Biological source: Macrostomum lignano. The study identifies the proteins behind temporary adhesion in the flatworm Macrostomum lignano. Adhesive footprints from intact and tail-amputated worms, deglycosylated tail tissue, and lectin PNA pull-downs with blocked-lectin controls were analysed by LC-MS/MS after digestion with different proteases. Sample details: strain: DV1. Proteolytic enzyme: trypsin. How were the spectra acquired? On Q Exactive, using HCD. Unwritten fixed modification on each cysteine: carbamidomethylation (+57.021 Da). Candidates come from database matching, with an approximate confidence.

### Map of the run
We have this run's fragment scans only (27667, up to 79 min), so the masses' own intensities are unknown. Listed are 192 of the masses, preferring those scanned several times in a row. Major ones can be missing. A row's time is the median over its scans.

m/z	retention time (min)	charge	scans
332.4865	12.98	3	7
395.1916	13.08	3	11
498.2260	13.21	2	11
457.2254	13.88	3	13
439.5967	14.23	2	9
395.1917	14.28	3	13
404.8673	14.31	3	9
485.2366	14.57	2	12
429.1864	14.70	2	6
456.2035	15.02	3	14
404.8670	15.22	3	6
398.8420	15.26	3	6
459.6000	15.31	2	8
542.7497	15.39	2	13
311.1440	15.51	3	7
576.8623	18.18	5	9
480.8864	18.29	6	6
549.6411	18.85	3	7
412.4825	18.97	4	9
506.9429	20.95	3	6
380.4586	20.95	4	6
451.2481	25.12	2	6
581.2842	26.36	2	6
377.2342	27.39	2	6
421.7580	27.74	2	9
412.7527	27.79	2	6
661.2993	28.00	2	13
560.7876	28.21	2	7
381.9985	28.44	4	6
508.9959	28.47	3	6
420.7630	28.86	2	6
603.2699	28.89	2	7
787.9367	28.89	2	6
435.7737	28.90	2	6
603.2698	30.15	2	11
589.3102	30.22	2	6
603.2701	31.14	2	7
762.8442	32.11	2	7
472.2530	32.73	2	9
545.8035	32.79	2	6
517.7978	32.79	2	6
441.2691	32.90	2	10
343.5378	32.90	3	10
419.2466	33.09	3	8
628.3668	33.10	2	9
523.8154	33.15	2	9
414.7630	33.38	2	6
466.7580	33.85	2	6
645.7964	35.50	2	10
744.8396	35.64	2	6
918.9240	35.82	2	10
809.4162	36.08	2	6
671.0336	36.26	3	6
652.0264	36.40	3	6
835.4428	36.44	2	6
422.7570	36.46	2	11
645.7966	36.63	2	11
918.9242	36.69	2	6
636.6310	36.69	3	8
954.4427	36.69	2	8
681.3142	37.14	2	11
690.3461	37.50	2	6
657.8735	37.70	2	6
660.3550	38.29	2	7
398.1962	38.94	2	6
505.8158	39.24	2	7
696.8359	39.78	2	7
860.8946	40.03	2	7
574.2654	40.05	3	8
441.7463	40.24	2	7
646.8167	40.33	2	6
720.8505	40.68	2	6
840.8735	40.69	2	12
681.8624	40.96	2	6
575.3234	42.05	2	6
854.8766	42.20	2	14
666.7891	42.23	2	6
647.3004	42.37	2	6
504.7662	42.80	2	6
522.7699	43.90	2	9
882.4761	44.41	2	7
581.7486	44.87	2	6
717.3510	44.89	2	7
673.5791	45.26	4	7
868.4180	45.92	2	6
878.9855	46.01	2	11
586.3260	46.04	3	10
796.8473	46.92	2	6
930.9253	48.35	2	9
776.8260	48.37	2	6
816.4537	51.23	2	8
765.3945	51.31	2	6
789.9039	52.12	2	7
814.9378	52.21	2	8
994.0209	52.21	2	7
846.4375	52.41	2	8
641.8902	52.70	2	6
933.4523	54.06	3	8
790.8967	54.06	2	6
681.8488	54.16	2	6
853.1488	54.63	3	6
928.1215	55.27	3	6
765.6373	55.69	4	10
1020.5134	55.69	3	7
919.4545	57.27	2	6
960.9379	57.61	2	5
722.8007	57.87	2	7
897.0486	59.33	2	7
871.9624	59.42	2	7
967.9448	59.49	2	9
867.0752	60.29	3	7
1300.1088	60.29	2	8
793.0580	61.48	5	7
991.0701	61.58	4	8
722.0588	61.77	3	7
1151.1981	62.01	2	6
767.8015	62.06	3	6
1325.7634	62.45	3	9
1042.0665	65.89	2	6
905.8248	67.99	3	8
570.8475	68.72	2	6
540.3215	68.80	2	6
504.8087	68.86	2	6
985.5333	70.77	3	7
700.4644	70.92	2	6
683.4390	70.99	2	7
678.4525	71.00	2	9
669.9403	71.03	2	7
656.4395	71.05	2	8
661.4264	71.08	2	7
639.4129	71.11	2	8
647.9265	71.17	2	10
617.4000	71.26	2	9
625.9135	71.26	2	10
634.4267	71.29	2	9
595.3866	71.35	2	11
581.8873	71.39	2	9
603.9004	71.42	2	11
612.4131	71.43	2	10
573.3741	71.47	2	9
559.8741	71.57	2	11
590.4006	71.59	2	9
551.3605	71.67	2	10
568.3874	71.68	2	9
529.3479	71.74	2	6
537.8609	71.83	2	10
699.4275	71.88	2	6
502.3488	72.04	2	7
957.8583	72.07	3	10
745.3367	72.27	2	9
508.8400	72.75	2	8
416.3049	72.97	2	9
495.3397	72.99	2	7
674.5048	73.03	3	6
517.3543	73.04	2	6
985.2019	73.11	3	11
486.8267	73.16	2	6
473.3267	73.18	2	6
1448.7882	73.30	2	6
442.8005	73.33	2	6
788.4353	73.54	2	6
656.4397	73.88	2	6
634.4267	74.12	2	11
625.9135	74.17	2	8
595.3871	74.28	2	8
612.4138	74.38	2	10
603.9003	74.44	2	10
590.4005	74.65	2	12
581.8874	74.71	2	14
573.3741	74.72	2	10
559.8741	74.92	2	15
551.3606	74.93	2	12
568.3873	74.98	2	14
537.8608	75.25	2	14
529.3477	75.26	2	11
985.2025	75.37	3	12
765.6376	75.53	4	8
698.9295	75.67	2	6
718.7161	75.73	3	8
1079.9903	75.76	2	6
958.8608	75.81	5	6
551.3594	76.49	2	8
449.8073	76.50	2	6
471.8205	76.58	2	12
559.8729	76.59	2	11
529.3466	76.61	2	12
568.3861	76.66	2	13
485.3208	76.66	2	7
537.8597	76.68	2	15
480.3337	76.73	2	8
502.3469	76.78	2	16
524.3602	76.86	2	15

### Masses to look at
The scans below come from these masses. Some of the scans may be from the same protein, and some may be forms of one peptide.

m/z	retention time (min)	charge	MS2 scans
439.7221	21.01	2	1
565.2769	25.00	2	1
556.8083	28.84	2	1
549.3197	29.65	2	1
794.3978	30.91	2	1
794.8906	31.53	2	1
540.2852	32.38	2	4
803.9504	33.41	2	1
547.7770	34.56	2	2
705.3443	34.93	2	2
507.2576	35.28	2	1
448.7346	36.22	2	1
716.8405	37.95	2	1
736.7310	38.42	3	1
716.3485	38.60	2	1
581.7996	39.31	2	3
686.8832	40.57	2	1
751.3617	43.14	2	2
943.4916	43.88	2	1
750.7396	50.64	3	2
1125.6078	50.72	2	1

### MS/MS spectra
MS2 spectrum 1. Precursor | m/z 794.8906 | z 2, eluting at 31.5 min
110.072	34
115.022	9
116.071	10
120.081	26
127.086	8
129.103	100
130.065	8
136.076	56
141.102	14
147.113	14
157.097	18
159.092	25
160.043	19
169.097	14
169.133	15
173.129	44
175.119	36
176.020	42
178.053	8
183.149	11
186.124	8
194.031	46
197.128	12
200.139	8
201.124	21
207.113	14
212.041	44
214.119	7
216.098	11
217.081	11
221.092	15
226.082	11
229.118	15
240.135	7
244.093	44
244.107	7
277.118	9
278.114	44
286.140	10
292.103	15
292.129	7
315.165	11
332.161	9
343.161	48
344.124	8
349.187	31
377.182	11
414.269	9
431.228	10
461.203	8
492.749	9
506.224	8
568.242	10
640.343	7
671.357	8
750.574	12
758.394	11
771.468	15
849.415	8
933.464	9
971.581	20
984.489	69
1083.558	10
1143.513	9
Annotation: y1 175.119; y5 671.357; y6 758.394; y8 984.489; y8++ 492.749; y9 1083.558; b2 221.092; b3 278.114; b4 377.182; b5 506.224; a4 349.187; int(GGV) 214.119; int(GVE) 286.140; int(GGVE) 343.161; imm. H 110.072; imm. Y 136.076
Peptide call: YGGVEVPESPYHVR
Chance of being right: 0.90

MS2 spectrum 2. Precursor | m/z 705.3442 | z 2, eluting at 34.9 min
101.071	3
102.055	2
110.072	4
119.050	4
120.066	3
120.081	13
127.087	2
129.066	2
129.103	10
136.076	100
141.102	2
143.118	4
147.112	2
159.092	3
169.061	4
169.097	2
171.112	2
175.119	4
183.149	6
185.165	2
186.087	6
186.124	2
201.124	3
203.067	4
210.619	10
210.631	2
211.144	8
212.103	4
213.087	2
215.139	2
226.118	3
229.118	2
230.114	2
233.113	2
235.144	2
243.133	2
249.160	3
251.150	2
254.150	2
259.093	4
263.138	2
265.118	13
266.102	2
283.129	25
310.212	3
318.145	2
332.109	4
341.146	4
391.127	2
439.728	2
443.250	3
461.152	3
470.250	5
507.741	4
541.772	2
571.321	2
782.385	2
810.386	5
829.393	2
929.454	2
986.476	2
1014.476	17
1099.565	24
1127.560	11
Annotation: y1 120.066; y2 283.129; b2 186.087; b5 470.250; b8 810.386; b10 1014.476; b10++ 507.741; b11 1127.560; y1-H2O 102.055; y2-H2O 265.118; b2-NH3 169.061; a10 986.476; a11 1099.565; int(AG) 129.066; int(GI-CO) 143.118; int(GI) 171.112; int(PN) 212.103; int(PNE) 341.146; imm. Q 101.071; imm. F 120.081; imm. Y 136.076
Peptide call: GQAGRPNEFGIYT
Chance of being right: 0.99

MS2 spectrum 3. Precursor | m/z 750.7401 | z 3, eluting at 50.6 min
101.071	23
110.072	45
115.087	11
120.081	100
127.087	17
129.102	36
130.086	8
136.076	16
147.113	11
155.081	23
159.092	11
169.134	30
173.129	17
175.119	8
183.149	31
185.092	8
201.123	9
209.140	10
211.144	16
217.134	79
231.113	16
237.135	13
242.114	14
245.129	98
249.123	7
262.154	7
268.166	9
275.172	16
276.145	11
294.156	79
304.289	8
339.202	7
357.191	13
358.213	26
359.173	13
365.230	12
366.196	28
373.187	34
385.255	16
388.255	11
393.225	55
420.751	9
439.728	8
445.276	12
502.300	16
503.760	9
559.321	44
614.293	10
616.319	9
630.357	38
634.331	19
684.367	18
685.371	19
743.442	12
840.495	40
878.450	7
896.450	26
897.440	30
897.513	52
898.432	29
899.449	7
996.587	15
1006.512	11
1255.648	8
Annotation: y1 147.113; y3 275.172; y4 388.255; y5 445.276; y6 502.300; y7 559.321; y8 630.357; y9 743.442; y10 840.495; y10++ 420.751; y11 897.513; y12 996.587; b3 294.156; b4 393.225; b7 634.331; b8++ 366.196; b9 878.450; b9++ 439.728; b10 1006.512; b10++ 503.760; y1-NH3 130.086; y2-NH3 201.123; b3-H2O 276.145; b7-H2O 616.319; b8-H2O++ 357.191; a2 129.102; a4 365.230; int(PG-CO) 127.087; int(PG) 155.081; int(PL-CO) 183.149; int(SP) 185.092; int(VH-CO) 209.140; int(PL) 211.144; int(PF-CO) 217.134; int(FT-H2O) 231.113; int(VH) 237.135; int(PGS) 242.114; int(PF) 245.129; int(FT) 249.123; int(GPL) 268.166; int(GPLA) 339.202; int(PFQ) 373.187; int(PGSPFQ) 614.293; imm. Q 101.071; imm. H 110.072; imm. F 120.081
Peptide call: GVHVPGSPFQFTVGPLAGGGLGAK
Chance of being right: 0.99

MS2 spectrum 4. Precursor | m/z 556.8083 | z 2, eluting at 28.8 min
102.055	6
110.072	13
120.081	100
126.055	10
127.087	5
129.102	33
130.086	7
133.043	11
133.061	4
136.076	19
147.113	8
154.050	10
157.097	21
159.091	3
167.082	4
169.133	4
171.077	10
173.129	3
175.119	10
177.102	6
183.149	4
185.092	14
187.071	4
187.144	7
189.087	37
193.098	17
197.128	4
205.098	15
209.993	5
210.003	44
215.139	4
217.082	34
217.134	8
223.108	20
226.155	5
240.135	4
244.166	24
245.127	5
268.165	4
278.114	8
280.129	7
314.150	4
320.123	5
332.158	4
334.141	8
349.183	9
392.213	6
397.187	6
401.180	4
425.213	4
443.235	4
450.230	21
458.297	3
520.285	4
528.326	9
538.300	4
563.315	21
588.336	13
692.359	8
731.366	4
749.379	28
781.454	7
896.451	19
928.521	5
Annotation: y1 147.113; y2 244.166; y4 458.297; y7 781.454; y8 928.521; b2 185.092; b3 332.158; y1-H2O 129.102; y1-NH3 130.086; y2-H2O 226.155; b2-H2O 167.082; b3-H2O 314.150; b4-H2O 401.180; a2 157.097; int(SVHT) 425.213; imm. H 110.072; imm. F 120.081
Peptide call: SPFSVHTLPK
Chance of being right: 0.99

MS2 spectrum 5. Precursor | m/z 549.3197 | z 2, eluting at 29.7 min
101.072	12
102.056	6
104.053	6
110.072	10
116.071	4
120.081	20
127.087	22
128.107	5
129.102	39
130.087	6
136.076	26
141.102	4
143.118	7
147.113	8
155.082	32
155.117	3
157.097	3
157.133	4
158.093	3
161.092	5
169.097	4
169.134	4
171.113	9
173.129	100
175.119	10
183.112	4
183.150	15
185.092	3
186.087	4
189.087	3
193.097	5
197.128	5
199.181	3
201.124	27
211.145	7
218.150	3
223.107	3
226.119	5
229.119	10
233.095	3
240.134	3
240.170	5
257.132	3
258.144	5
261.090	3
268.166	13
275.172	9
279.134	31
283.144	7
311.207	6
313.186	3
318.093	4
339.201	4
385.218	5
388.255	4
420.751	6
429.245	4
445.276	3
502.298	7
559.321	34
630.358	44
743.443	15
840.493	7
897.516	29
Against scan 3, this peptide measures about 1152.57 Da lighter. The peaks in common include that scan's y5, y6, y7, y8, y9, y10, y10++ and y11.
Annotation: y1 147.113; y2 218.150; y3 275.172; y4 388.255; y5 445.276; y6 502.298; y7 559.321; y8 630.358; y9 743.443; y10 840.493; y10++ 420.751; y11 897.516; b2 201.124; b3 258.144; y1-H2O 129.102; y1-NH3 130.087; b2-H2O 183.112; b3-H2O 240.134; a2 173.129; int(GP-CO) 127.087; int(GL-CO) 143.118; int(GP) 155.082; int(VG) 157.097; int(GL) 171.113; int(PL-CO) 183.150; int(AGG) 186.087; int(PL) 211.145; int(GPL) 268.166; int(GPLA) 339.201
Peptide call: TVGPLAGGGLGAK
Chance of being right: 0.99

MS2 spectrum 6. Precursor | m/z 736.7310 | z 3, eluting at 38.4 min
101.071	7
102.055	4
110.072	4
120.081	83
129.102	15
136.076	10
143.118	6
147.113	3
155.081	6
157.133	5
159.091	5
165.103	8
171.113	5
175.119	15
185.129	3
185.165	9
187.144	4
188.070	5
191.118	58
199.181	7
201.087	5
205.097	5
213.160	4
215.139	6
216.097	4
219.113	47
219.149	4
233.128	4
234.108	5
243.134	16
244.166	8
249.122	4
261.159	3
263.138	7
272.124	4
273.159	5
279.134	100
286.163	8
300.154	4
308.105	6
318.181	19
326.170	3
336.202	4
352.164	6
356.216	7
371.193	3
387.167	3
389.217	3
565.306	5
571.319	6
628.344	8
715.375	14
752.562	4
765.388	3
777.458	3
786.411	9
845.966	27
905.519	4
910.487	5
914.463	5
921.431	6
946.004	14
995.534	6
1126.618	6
Annotation: y1 175.119; y5 571.319; y5++ 286.163; y6 628.344; y7 715.375; y8 786.411; y9 914.463; y11 1126.618; y16++ 845.966; y17++ 910.487; y18++ 946.004; y19++ 995.534; b2 219.113; b3 318.181; b4 389.217; a2 191.118; int(VA-CO) 143.118; int(GP) 155.081; int(VA) 171.113; int(LV-CO) 185.165; int(AE) 201.087; int(LV) 213.160; int(LE-CO) 215.139; int(ASG) 216.097; int(LE) 243.134; int(VAE) 300.154; int(EPV) 326.170; int(PVRPD) 565.306; imm. Q 101.071; imm. E 102.055; imm. F 120.081
Peptide call: AFVAEPVRPDLVQASGPGLER
Chance of being right: 0.99

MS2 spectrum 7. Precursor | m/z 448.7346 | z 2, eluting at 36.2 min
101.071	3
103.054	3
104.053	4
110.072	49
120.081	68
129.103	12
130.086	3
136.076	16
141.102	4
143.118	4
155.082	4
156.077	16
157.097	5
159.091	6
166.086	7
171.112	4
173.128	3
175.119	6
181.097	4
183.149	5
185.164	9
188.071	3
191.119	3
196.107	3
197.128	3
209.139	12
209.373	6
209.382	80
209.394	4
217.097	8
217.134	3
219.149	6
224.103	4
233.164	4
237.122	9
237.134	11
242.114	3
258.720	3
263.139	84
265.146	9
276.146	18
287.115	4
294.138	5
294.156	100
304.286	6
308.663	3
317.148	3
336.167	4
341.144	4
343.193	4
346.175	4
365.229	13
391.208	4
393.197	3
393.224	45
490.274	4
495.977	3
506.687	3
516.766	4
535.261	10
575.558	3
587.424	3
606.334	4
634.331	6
Against scan 3, the neutral mass is about 1353.74 Da lighter. Recurring here: that scan's b3, b4 and b7.
Annotation: y1 166.086; y2 263.139; b2 157.097; b3 294.156; b4 393.224; b5 490.274; b7 634.331; b3-H2O 276.146; b6-H2O++ 265.146; b7-H2O++ 308.663; a2 129.103; a4 365.229; a7 606.334; int(PG) 155.082; int(VP) 197.128; int(VH-CO) 209.139; int(PGS-H2O) 224.103; int(VH) 237.134; int(PGS) 242.114; int(HVPG) 391.208; imm. H 110.072; imm. F 120.081
Peptide call: GVHVPGSPF
Chance of being right: 0.95

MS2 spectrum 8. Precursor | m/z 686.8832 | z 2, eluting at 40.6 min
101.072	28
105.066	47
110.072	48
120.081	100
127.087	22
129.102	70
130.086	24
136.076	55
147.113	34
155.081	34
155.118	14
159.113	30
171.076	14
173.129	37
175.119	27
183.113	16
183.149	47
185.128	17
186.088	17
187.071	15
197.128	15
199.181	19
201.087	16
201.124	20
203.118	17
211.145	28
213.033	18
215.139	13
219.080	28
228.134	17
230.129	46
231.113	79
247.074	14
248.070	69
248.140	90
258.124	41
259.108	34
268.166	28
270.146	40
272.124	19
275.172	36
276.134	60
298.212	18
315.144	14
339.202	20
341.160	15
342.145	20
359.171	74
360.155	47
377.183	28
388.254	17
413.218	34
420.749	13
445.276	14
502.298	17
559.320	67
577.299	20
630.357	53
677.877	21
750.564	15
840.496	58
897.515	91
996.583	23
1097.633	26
Against scan 5, this peptide measures about 275.13 Da heavier. Shared peaks include scan 5's y4, y5, y6, y7, y8, y10, y10++ and y11.
Annotation: y1 147.113; y3 275.172; y4 388.254; y5 445.276; y6 502.298; y7 559.320; y8 630.357; y10 840.496; y10++ 420.749; y11 897.515; y12 996.583; y13 1097.633; b2 276.134; b3 377.183; y1-H2O 129.102; y1-NH3 130.086; y2-NH3 201.124; b2-H2O 258.124; b2-NH3 259.108; b3-H2O 359.171; b3-NH3 360.155; a1 101.072; a2 248.140; precursor-H2O++ 677.877; int(GP-CO) 127.087; int(GP) 155.081; int(PL-CO) 183.149; int(LA) 185.128; int(AGG) 186.088; int(PL) 211.145; int(GGL) 228.134; int(GPL) 268.166; int(GPLA) 339.202; imm. F 120.081
Peptide call: QFTVGPLAGGGLGAK
Chance of being right: 0.99

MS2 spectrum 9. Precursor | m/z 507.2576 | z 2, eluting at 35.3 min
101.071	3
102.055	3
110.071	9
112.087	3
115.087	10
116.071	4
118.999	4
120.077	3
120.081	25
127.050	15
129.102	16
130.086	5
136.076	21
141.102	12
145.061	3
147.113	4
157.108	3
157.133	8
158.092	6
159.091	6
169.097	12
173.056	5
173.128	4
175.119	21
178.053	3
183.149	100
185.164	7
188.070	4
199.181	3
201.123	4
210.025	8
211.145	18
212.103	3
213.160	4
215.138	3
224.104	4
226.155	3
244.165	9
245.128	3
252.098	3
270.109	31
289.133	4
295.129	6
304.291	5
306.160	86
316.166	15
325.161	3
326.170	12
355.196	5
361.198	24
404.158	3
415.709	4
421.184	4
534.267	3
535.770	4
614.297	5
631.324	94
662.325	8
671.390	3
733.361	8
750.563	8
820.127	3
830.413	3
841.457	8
Annotation: y1 175.119; y2 306.160; y3 421.184; y4 534.267; y5 631.324; y5++ 316.166; y7 841.457; b2 173.056; b3 270.109; y1-H2O 157.108; y1-NH3 158.092; y2-NH3 289.133; y3-NH3 404.158; y5-NH3 614.297; b3-H2O 252.098; a2 145.061; int(DPI) 326.170; imm. R-NH3 112.087
Peptide call: GDPIPLDMR
Chance of being right: 0.99

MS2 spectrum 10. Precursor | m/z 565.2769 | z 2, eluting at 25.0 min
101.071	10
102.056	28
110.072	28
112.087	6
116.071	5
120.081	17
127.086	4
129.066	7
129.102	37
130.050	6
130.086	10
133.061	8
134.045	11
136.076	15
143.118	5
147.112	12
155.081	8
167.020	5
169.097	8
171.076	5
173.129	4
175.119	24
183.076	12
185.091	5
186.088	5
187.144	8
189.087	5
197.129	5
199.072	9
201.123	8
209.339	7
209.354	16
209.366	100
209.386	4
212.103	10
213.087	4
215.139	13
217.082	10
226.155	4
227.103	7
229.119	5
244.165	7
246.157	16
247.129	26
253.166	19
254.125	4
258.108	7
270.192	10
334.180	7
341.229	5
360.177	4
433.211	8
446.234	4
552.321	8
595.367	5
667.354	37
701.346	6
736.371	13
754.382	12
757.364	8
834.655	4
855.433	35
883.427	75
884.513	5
Annotation: y1 134.045; y2 247.129; b2 270.192; b3 341.229; b5 552.321; b6 667.354; b6++ 334.180; b7 754.382; b8 883.427; y2-H2O 229.119; b2-NH3 253.166; b7-H2O 736.371; b8-H2O++ 433.211; a8 855.433; imm. E 102.056; imm. R-NH3 112.087
Peptide call: IRAPNDSELD
Chance of being right: 0.99

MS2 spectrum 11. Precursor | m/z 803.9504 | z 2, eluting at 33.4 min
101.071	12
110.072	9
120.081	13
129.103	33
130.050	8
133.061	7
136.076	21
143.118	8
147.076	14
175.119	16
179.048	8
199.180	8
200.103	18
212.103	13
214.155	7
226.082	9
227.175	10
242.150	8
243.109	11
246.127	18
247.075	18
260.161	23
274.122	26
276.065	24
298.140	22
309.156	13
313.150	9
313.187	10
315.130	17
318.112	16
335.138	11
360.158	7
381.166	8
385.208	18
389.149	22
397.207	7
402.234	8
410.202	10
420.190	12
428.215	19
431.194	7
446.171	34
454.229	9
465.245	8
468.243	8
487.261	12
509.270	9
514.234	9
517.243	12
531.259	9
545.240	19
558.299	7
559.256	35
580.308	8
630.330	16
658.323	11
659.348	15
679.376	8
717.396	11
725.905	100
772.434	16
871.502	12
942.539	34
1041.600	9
Annotation: y1 175.119; y5 487.261; y6 558.299; y7 659.348; y8 772.434; y9 871.502; y10 942.539; y11 1041.600; y15++ 725.905; b5 465.245; y15-NH3++ 717.396; a2 129.103; int(PPN) 309.156; int(PNT) 313.150; int(PPNT) 410.202; int(PPNTV) 509.270; int(PPNTVA) 580.308
Peptide call: GVPPNTVAVITAPSGAR
Chance of being right: 0.99

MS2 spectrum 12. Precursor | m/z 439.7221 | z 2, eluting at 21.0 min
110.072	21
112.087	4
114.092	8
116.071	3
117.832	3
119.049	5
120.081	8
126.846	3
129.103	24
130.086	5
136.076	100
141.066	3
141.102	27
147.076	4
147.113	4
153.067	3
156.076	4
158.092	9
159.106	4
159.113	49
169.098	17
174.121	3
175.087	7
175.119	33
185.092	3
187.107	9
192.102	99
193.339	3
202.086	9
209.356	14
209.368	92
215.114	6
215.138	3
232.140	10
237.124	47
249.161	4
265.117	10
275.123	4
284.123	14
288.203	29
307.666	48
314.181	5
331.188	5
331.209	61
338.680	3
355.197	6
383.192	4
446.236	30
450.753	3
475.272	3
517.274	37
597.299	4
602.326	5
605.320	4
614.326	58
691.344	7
Annotation: y1 175.119; y2 232.140; y3 331.209; y4 446.236; y5 517.274; y6 614.326; y6++ 307.666; b2 265.117; y1-NH3 158.092; y2-NH3 215.114; y3-NH3 314.181; y6-NH3 597.299; a2 237.124; int(PA-CO) 141.102; int(PA) 169.098; int(PAD) 284.123; int(PADV) 383.192; imm. R-NH3 112.087; imm. Y 136.076
Peptide call: YTPADVGR
Chance of being right: 0.99

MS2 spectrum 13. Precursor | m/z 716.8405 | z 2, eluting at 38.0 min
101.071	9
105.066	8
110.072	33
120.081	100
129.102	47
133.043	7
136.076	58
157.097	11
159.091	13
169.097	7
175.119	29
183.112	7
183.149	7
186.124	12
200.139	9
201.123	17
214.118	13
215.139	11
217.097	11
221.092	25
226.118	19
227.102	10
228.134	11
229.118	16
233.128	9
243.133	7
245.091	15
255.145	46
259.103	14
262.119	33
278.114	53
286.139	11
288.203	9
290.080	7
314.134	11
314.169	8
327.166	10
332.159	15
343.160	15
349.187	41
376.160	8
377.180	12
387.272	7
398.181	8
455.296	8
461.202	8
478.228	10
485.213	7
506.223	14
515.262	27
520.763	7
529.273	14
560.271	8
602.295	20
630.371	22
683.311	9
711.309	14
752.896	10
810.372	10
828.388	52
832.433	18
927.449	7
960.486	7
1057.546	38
Compared with scan 1, the neutral mass is about 156.10 Da lighter. The peaks in common include scan 1's b2, b3, b4 and b5. Shifted by that mass: that scan's y5 to 515.262 (y4 here), y6 to 602.295 (y5 here), y8 to 828.388 (y7 here), y9 to 927.449 (y8 here).
Annotation: y2 255.145; y4 515.262; y5 602.295; y7 828.388; y8 927.449; b2 221.092; b3 278.114; b4 377.180; b5 506.223; y7-H2O 810.372; a4 349.187; a5 478.228; int(GGV) 214.118; int(GVE) 286.139; int(PES) 314.134; int(GGVE) 343.160; int(PYH) 398.181; int(SPYH) 485.213; int(PESPYH) 711.309; imm. H 110.072; imm. Y 136.076
Peptide call: YGGVEVPESPYHV
Chance of being right: 0.99

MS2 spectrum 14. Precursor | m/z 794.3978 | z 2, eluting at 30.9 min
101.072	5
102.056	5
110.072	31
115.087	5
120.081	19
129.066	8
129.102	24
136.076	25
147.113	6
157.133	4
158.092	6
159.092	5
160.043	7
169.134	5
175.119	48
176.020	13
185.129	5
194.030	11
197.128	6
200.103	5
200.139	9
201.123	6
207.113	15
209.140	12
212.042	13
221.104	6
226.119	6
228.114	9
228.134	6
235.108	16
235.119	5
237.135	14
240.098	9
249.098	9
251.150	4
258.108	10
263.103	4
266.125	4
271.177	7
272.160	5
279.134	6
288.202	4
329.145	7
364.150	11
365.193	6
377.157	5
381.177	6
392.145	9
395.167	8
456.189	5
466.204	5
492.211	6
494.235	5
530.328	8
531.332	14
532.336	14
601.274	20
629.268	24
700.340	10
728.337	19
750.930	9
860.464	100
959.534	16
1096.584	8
Annotation: y1 175.119; y8 860.464; y9 959.534; y10 1096.584; b2 235.108; b3 364.150; b4 492.211; b5 629.268; b6 728.337; y1-NH3 158.092; a2 207.113; a5 601.274; a6 700.340; int(VP-CO) 169.134; int(VP) 197.128; int(TV) 201.123; int(HV-CO) 209.140; int(HV) 237.135; int(EQ-H2O) 240.098; int(EQ) 258.108; int(QH) 266.125; int(AEQ) 329.145; int(QHV) 365.193; int(EQH-H2O) 377.157; int(EQH) 395.167; int(AEQH) 466.204; int(EQHV) 494.235; imm. Q 101.072; imm. E 102.056; imm. H 110.072; imm. F 120.081; imm. Y 136.076
Peptide call: YAEQHVPGSPFTVR
Chance of being right: 0.90

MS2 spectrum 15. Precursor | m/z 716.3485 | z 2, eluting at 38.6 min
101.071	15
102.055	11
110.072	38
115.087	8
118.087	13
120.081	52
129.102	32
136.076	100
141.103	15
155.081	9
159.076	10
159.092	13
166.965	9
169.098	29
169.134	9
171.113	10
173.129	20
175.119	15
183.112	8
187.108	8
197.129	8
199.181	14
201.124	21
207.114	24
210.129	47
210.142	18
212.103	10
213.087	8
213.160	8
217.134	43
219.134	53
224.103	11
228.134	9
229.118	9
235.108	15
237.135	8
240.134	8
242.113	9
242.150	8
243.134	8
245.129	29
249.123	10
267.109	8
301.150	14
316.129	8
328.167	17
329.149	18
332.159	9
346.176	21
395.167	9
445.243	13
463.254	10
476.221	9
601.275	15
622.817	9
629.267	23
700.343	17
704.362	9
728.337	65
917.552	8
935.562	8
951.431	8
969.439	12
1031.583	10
Relative to scan 14, the neutral mass is about 156.10 Da lighter. Recurring here: scan 14's b2, b5 and b6. Moved by the same mass: scan 14's y8 to 704.362 (y7 here).
Annotation: y1 118.087; y2 219.134; y4 463.254; y7 704.362; b2 235.108; b5 629.267; b6 728.337; b9 969.439; y2-H2O 201.124; y4-H2O 445.243; b9-H2O 951.431; b9-H2O++ 476.221; a2 207.114; a5 601.275; a6 700.343; int(PG) 155.081; int(VP-CO) 169.134; int(VP) 197.129; int(PF-CO) 217.134; int(PGS-H2O) 224.103; int(HV) 237.135; int(PGS) 242.113; int(PF) 245.129; int(FT) 249.123; int(PFT-H2O) 328.167; int(AEQ) 329.149; int(SPF) 332.159; int(PFT) 346.176; int(EQH) 395.167; imm. Q 101.071; imm. E 102.055; imm. H 110.072; imm. F 120.081; imm. Y 136.076
Peptide call: YAEQHVPGSPFTV
Chance of being right: 0.99

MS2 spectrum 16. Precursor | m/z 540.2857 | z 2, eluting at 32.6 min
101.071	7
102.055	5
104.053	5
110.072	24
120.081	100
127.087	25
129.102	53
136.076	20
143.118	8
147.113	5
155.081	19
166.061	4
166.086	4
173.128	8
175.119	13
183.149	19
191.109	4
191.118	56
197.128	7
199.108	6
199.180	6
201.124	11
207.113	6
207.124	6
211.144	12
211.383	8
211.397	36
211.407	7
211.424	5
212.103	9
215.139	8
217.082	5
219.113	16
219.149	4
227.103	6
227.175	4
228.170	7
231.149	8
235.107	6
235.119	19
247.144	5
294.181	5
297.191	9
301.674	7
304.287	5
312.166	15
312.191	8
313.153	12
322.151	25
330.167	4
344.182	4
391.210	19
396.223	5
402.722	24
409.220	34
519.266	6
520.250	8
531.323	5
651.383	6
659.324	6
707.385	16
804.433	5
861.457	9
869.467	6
Annotation: y3 312.166; y4 409.220; y7 707.385; y8 804.433; y8++ 402.722; y9 861.457; b2 219.113; y4-H2O 391.210; y5-NH3 520.250; a2 191.118; int(GPG) 212.103; int(PGLQ) 396.223; imm. Q 101.071; imm. H 110.072; imm. F 120.081
Peptide call: AFGPGLQPHGV
Chance of being right: 0.99

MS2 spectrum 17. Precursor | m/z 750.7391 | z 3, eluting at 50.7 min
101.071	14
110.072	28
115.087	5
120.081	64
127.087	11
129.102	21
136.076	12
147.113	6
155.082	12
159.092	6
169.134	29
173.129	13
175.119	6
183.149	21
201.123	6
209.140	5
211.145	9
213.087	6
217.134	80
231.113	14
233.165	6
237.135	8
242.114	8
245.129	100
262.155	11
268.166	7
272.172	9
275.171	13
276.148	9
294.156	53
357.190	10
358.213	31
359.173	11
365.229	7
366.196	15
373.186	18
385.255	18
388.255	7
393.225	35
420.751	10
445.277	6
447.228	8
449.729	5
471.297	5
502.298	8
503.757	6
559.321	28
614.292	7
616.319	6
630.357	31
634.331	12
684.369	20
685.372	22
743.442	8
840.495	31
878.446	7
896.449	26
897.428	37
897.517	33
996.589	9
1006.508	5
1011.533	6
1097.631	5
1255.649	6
Same precursor as scan 3 and at about the same time. Shared peaks include that scan's y6, y7, y8, y9, y10, y10++, y11 and y12.
Annotation: y1 147.113; y3 275.171; y4 388.255; y5 445.277; y6 502.298; y7 559.321; y8 630.357; y9 743.442; y10 840.495; y10++ 420.751; y11 897.517; y12 996.589; y13 1097.631; b3 294.156; b4 393.225; b7 634.331; b8++ 366.196; b9 878.446; b10 1006.508; b10++ 503.757; y2-NH3 201.123; b3-H2O 276.148; b7-H2O 616.319; b8-H2O++ 357.190; a2 129.102; a4 365.229; int(PG-CO) 127.087; int(PG) 155.082; int(PL-CO) 183.149; int(VH-CO) 209.140; int(PL) 211.145; int(PF-CO) 217.134; int(VH) 237.135; int(PGS) 242.114; int(PF) 245.129; int(GPL) 268.166; int(PFQ) 373.186; int(PGSPFQ) 614.292; imm. Q 101.071; imm. H 110.072; imm. F 120.081
Peptide call: GVHVPGSPFQFTVGPLAGGGLGAK
Chance of being right: 0.99

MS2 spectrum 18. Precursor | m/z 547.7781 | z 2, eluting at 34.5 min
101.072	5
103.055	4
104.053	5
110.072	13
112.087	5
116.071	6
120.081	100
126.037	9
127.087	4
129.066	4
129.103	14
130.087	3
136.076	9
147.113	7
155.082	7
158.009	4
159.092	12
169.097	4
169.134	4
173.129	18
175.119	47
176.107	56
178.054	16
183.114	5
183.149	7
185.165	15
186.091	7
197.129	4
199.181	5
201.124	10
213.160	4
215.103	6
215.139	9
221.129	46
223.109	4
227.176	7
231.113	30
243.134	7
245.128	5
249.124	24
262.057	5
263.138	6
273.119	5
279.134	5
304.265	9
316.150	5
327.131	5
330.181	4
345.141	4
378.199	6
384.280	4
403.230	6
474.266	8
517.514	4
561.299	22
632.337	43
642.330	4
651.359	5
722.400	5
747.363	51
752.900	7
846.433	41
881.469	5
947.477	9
Annotation: y1 175.119; y3 403.230; y4 474.266; y5 561.299; y6 632.337; y7 747.363; y8 846.433; y9 947.477; b2 249.124; y2-NH3 273.119; b2-H2O 231.113; b3-H2O 330.181; a2 221.129; int(TV-CO) 173.129; int(TV-H2O) 183.114; int(TV) 201.124; int(VD) 215.103; int(TVD) 316.150; int(DASA) 345.141; imm. R-NH3 112.087; imm. F 120.081
Peptide call: FTVDASALDR
Chance of being right: 0.99

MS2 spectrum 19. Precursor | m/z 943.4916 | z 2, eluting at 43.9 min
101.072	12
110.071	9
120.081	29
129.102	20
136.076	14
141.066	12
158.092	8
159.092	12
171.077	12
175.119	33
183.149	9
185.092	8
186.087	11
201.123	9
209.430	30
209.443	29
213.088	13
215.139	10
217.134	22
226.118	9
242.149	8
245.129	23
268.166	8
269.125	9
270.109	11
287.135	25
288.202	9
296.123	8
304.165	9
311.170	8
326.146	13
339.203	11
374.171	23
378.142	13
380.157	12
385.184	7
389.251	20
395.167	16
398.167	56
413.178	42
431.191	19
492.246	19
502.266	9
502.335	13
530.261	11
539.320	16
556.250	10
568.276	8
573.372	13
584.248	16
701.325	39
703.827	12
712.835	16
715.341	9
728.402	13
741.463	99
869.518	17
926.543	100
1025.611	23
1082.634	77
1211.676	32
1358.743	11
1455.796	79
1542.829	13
Annotation: y1 175.119; y2 288.202; y3 389.251; y4 502.335; y5 573.372; y7 741.463; y8 869.518; y9 926.543; y10 1025.611; y11 1082.634; y12 1211.676; y13 1358.743; y14 1455.796; y14++ 728.402; y15 1542.829; b3 186.087; b6 431.191; b5-H2O 326.146; b6-H2O 413.178; a3 158.092; int(SP) 185.092; int(LT) 215.139; int(PF-CO) 217.134; int(QP) 226.118; int(PF) 245.129; int(GAGT) 287.135; int(PFE) 374.171; int(PFEGV) 530.261; imm. Q 101.072; imm. F 120.081
Peptide call: GGAGTSPFEGVGQPAALTLR
Chance of being right: 0.90
Alternative assignments: GGATGSPFEGVGQPAALTLR [0.10]
Two adjacent residues could be the other way round.

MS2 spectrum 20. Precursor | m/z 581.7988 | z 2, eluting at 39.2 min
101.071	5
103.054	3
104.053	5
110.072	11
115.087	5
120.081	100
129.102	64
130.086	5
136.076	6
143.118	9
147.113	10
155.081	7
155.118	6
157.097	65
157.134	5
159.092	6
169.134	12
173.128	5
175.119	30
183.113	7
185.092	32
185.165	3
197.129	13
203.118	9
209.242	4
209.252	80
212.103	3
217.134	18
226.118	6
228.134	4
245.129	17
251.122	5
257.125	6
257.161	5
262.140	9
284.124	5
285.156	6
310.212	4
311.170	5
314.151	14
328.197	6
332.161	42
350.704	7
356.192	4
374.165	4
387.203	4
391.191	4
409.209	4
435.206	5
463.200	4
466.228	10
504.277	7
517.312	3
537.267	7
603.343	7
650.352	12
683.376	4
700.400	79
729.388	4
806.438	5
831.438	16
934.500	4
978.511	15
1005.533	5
Annotation: y1 175.119; y3 391.191; y4 504.277; y5 603.343; y6 700.400; y6++ 350.704; y7 831.438; y8 978.511; b2 185.092; b3 332.161; b4 463.200; y3-NH3 374.165; y6-NH3 683.376; b3-H2O 314.151; a2 157.097; a4 435.206; int(PV-CO) 169.134; int(PV) 197.129; int(PF-CO) 217.134; int(PF) 245.129; int(PVI) 310.212; imm. M 104.053; imm. F 120.081
Peptide call: SPFMPVISER
Chance of being right: 0.99

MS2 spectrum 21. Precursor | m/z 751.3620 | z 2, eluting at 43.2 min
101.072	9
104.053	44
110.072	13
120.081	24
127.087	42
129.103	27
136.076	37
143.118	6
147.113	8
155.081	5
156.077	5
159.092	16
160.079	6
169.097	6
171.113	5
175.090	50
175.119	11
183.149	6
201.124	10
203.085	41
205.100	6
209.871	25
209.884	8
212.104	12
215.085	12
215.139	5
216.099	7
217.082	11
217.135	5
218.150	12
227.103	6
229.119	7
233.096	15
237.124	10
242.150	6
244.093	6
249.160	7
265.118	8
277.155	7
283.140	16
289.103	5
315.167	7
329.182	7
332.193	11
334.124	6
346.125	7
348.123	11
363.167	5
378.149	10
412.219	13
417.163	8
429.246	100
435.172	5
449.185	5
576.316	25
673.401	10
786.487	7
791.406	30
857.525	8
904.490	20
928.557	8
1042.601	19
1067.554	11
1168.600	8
Annotation: y1 147.113; y2 218.150; y3 332.193; y4 429.246; y5 576.316; y7 791.406; y8 904.490; y9 1067.554; y10 1168.600; b2 203.085; b3 334.124; b4 435.172; y1-H2O 129.103; y2-NH3 201.124; y3-NH3 315.167; y4-NH3 412.219; b4-H2O 417.163; a2 175.090; int(MT-CO) 205.100; int(PN) 212.104; int(MT-H2O) 215.085; int(SQ) 216.099; int(MT) 233.096; int(TY-CO) 237.124; int(YL-CO) 249.160; int(TY) 265.118; int(YL) 277.155; int(PNA) 283.140; int(LSQ) 329.182; int(SQF) 363.167; imm. Q 101.072; imm. M 104.053; imm. F 120.081; imm. Y 136.076
Peptide call: AMMTYLSQFPNAK
Chance of being right: 0.99

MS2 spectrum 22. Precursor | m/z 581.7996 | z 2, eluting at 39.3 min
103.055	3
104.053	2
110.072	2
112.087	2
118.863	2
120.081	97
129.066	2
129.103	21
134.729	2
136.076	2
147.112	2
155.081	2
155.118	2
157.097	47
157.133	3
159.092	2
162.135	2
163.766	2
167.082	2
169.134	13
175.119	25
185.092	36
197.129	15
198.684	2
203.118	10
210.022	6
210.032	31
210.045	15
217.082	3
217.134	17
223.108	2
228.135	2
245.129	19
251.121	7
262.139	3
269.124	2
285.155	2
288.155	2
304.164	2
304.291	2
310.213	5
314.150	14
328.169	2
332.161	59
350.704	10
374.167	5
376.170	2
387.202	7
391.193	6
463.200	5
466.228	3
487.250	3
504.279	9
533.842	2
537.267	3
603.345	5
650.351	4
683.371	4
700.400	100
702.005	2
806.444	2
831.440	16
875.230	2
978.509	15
The same precursor as scan 20 and at about the same time. Recurring here: that scan's y1, y3, y4, y5, y6, y6++, y7 and y8.
Annotation: y1 175.119; y2 304.164; y3 391.193; y4 504.279; y5 603.345; y6 700.400; y6++ 350.704; y7 831.440; y8 978.509; b2 185.092; b3 332.161; b4 463.200; y3-NH3 374.167; y4-NH3 487.250; y6-NH3 683.371; b2-H2O 167.082; b3-H2O 314.150; a2 157.097; int(PV-CO) 169.134; int(PV) 197.129; int(SE) 217.082; int(PF-CO) 217.134; int(PF) 245.129; int(PVI) 310.213; int(MPV) 328.169; int(PFM) 376.170; imm. M 104.053; imm. R-NH3 112.087; imm. F 120.081
Peptide call: SPFMPVISER
Chance of being right: 0.99

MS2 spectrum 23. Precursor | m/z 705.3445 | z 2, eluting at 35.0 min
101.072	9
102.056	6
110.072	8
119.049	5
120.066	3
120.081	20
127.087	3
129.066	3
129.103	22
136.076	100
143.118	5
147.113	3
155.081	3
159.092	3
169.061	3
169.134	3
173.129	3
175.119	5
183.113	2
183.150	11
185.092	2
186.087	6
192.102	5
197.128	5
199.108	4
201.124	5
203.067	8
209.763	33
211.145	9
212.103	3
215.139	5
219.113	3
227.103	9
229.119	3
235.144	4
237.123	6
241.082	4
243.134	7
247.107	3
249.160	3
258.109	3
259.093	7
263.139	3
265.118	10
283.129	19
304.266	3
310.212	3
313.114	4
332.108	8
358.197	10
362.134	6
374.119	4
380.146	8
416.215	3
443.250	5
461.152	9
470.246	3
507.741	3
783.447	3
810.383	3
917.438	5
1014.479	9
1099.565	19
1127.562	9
The same precursor as scan 2 and at about the same time. Shared peaks include scan 2's b2, b5, b8, b10, b10++, b11, y1 and y2.
Annotation: y1 120.066; y2 283.129; b2 186.087; b5 470.246; b8 810.383; b10 1014.479; b10++ 507.741; b11 1127.562; y1-H2O 102.056; y2-H2O 265.118; b2-NH3 169.061; a11 1099.565; imm. Q 101.072; imm. F 120.081; imm. Y 136.076
Peptide call: GQAGRPNEFGIYT
Chance of being right: 0.99

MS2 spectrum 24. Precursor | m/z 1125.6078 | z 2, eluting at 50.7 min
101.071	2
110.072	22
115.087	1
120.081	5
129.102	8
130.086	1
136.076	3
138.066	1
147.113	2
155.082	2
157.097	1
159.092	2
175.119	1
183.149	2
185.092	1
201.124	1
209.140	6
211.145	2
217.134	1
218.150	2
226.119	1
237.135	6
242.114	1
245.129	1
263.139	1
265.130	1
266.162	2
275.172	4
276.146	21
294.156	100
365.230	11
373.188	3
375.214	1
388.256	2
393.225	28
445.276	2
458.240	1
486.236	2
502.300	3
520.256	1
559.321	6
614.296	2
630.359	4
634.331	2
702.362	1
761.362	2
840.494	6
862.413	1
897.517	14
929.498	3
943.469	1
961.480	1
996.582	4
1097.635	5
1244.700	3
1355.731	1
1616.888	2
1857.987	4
The same neutral mass as scan 3, in a different charge state and at about the same time. Recurring here: scan 3's y4, y5, y6, y7, y8, y10, y11 and y12.
Annotation: y1 147.113; y2 218.150; y3 275.172; y4 388.256; y5 445.276; y6 502.300; y7 559.321; y8 630.359; y10 840.494; y11 897.517; y12 996.582; y13 1097.635; y14 1244.700; y17 1616.888; y20 1857.987; y20++ 929.498; b2 157.097; b3 294.156; b4 393.225; b7 634.331; y1-NH3 130.086; y2-NH3 201.124; y15-NH3 1355.731; b3-H2O 276.146; b4-H2O 375.214; a2 129.102; a3 266.162; a4 365.230; int(PG) 155.082; int(PL-CO) 183.149; int(SP) 185.092; int(VH-CO) 209.140; int(PL) 211.145; int(PF-CO) 217.134; int(VH) 237.135; int(PGS) 242.114; int(PF) 245.129; int(PFQ) 373.188; int(PGSPF) 486.236; int(PFQF) 520.256; int(PGSPFQ) 614.296; imm. Q 101.071; imm. H 110.072; imm. F 120.081
Peptide call: GVHVPGSPFQFTVGPLAGGGLGAK
Chance of being right: 0.99

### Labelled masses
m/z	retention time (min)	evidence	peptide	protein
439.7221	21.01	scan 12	YTPADVGR	Calponin-homology (CH) domain-containing protein (A0A267FWX4)
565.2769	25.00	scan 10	IRAPNDSELD	Calponin-homology (CH) domain-containing protein (A0A267FWX4)
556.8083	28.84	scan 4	SPFSVHTLPK	Calponin-homology (CH) domain-containing protein (A0A267FWX4)
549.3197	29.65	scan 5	TVGPLAGGGLGAK	Calponin-homology (CH) domain-containing protein (A0A267FWX4)
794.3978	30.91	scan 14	YAEQHVPGSPFTVR	Calponin-homology (CH) domain-containing protein (A0A267FWX4)
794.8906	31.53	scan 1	YGGVEVPESPYHVR	Calponin-homology (CH) domain-containing protein (A0A267FWX4)
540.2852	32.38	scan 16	AFGPGLQPHGV	a variant or close relative of Calponin-homology (CH) domain-containing protein (A0A267FWX4)
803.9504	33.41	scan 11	GVPPNTVAVITAPSGAR	Calponin-homology (CH) domain-containing protein (A0A267FWX4)
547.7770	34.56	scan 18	FTVDASALDR	Calponin-homology (CH) domain-containing protein (A0A267FWX4)
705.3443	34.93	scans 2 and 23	GQAGRPNEFGIYT	Calponin-homology (CH) domain-containing protein (A0A267FWX4)
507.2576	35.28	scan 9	GDPIPLDMR	Calponin-homology (CH) domain-containing protein (A0A267FWX4)
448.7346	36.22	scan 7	GVHVPGSPF	Calponin-homology (CH) domain-containing protein (A0A267FWX4)
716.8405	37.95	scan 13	YGGVEVPESPYHV	Calponin-homology (CH) domain-containing protein (A0A267FWX4)
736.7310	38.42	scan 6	AFVAEPVRPDLVQASGPGLER	Calponin-homology (CH) domain-containing protein (A0A267FWX4)
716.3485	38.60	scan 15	YAEQHVPGSPFTV	Calponin-homology (CH) domain-containing protein (A0A267FWX4)
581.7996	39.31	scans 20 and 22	SPFMPVISER	Calponin-homology (CH) domain-containing protein (A0A267FWX4)
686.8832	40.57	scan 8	QFTVGPLAGGGLGAK	Calponin-homology (CH) domain-containing protein (A0A267FWX4)
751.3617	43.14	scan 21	AMMTYLSQFPNAK	Calponin-homology (CH) domain-containing protein (A0A267FWX4)
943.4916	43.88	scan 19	GGAGTSPFEGVGQPAALTLR	Calponin-homology (CH) domain-containing protein (A0A267FWX4)
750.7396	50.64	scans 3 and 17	GVHVPGSPFQFTVGPLAGGGLGAK	Calponin-homology (CH) domain-containing protein (A0A267FWX4)
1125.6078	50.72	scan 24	GVHVPGSPFQFTVGPLAGGGLGAK	Calponin-homology (CH) domain-containing protein (A0A267FWX4)

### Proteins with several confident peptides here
- Scans 1, 2, 3, 4, 5, 6, 7, 8, 9, 10, 11, 12, 13, 14, 15, 16, 17, 18, 19, 20, 21, 22, 23 and 24: 20 peptides of Calponin-homology (CH) domain-containing protein (BOX15_Mlig032423g3, A0A267FWX4) or of its close relatives.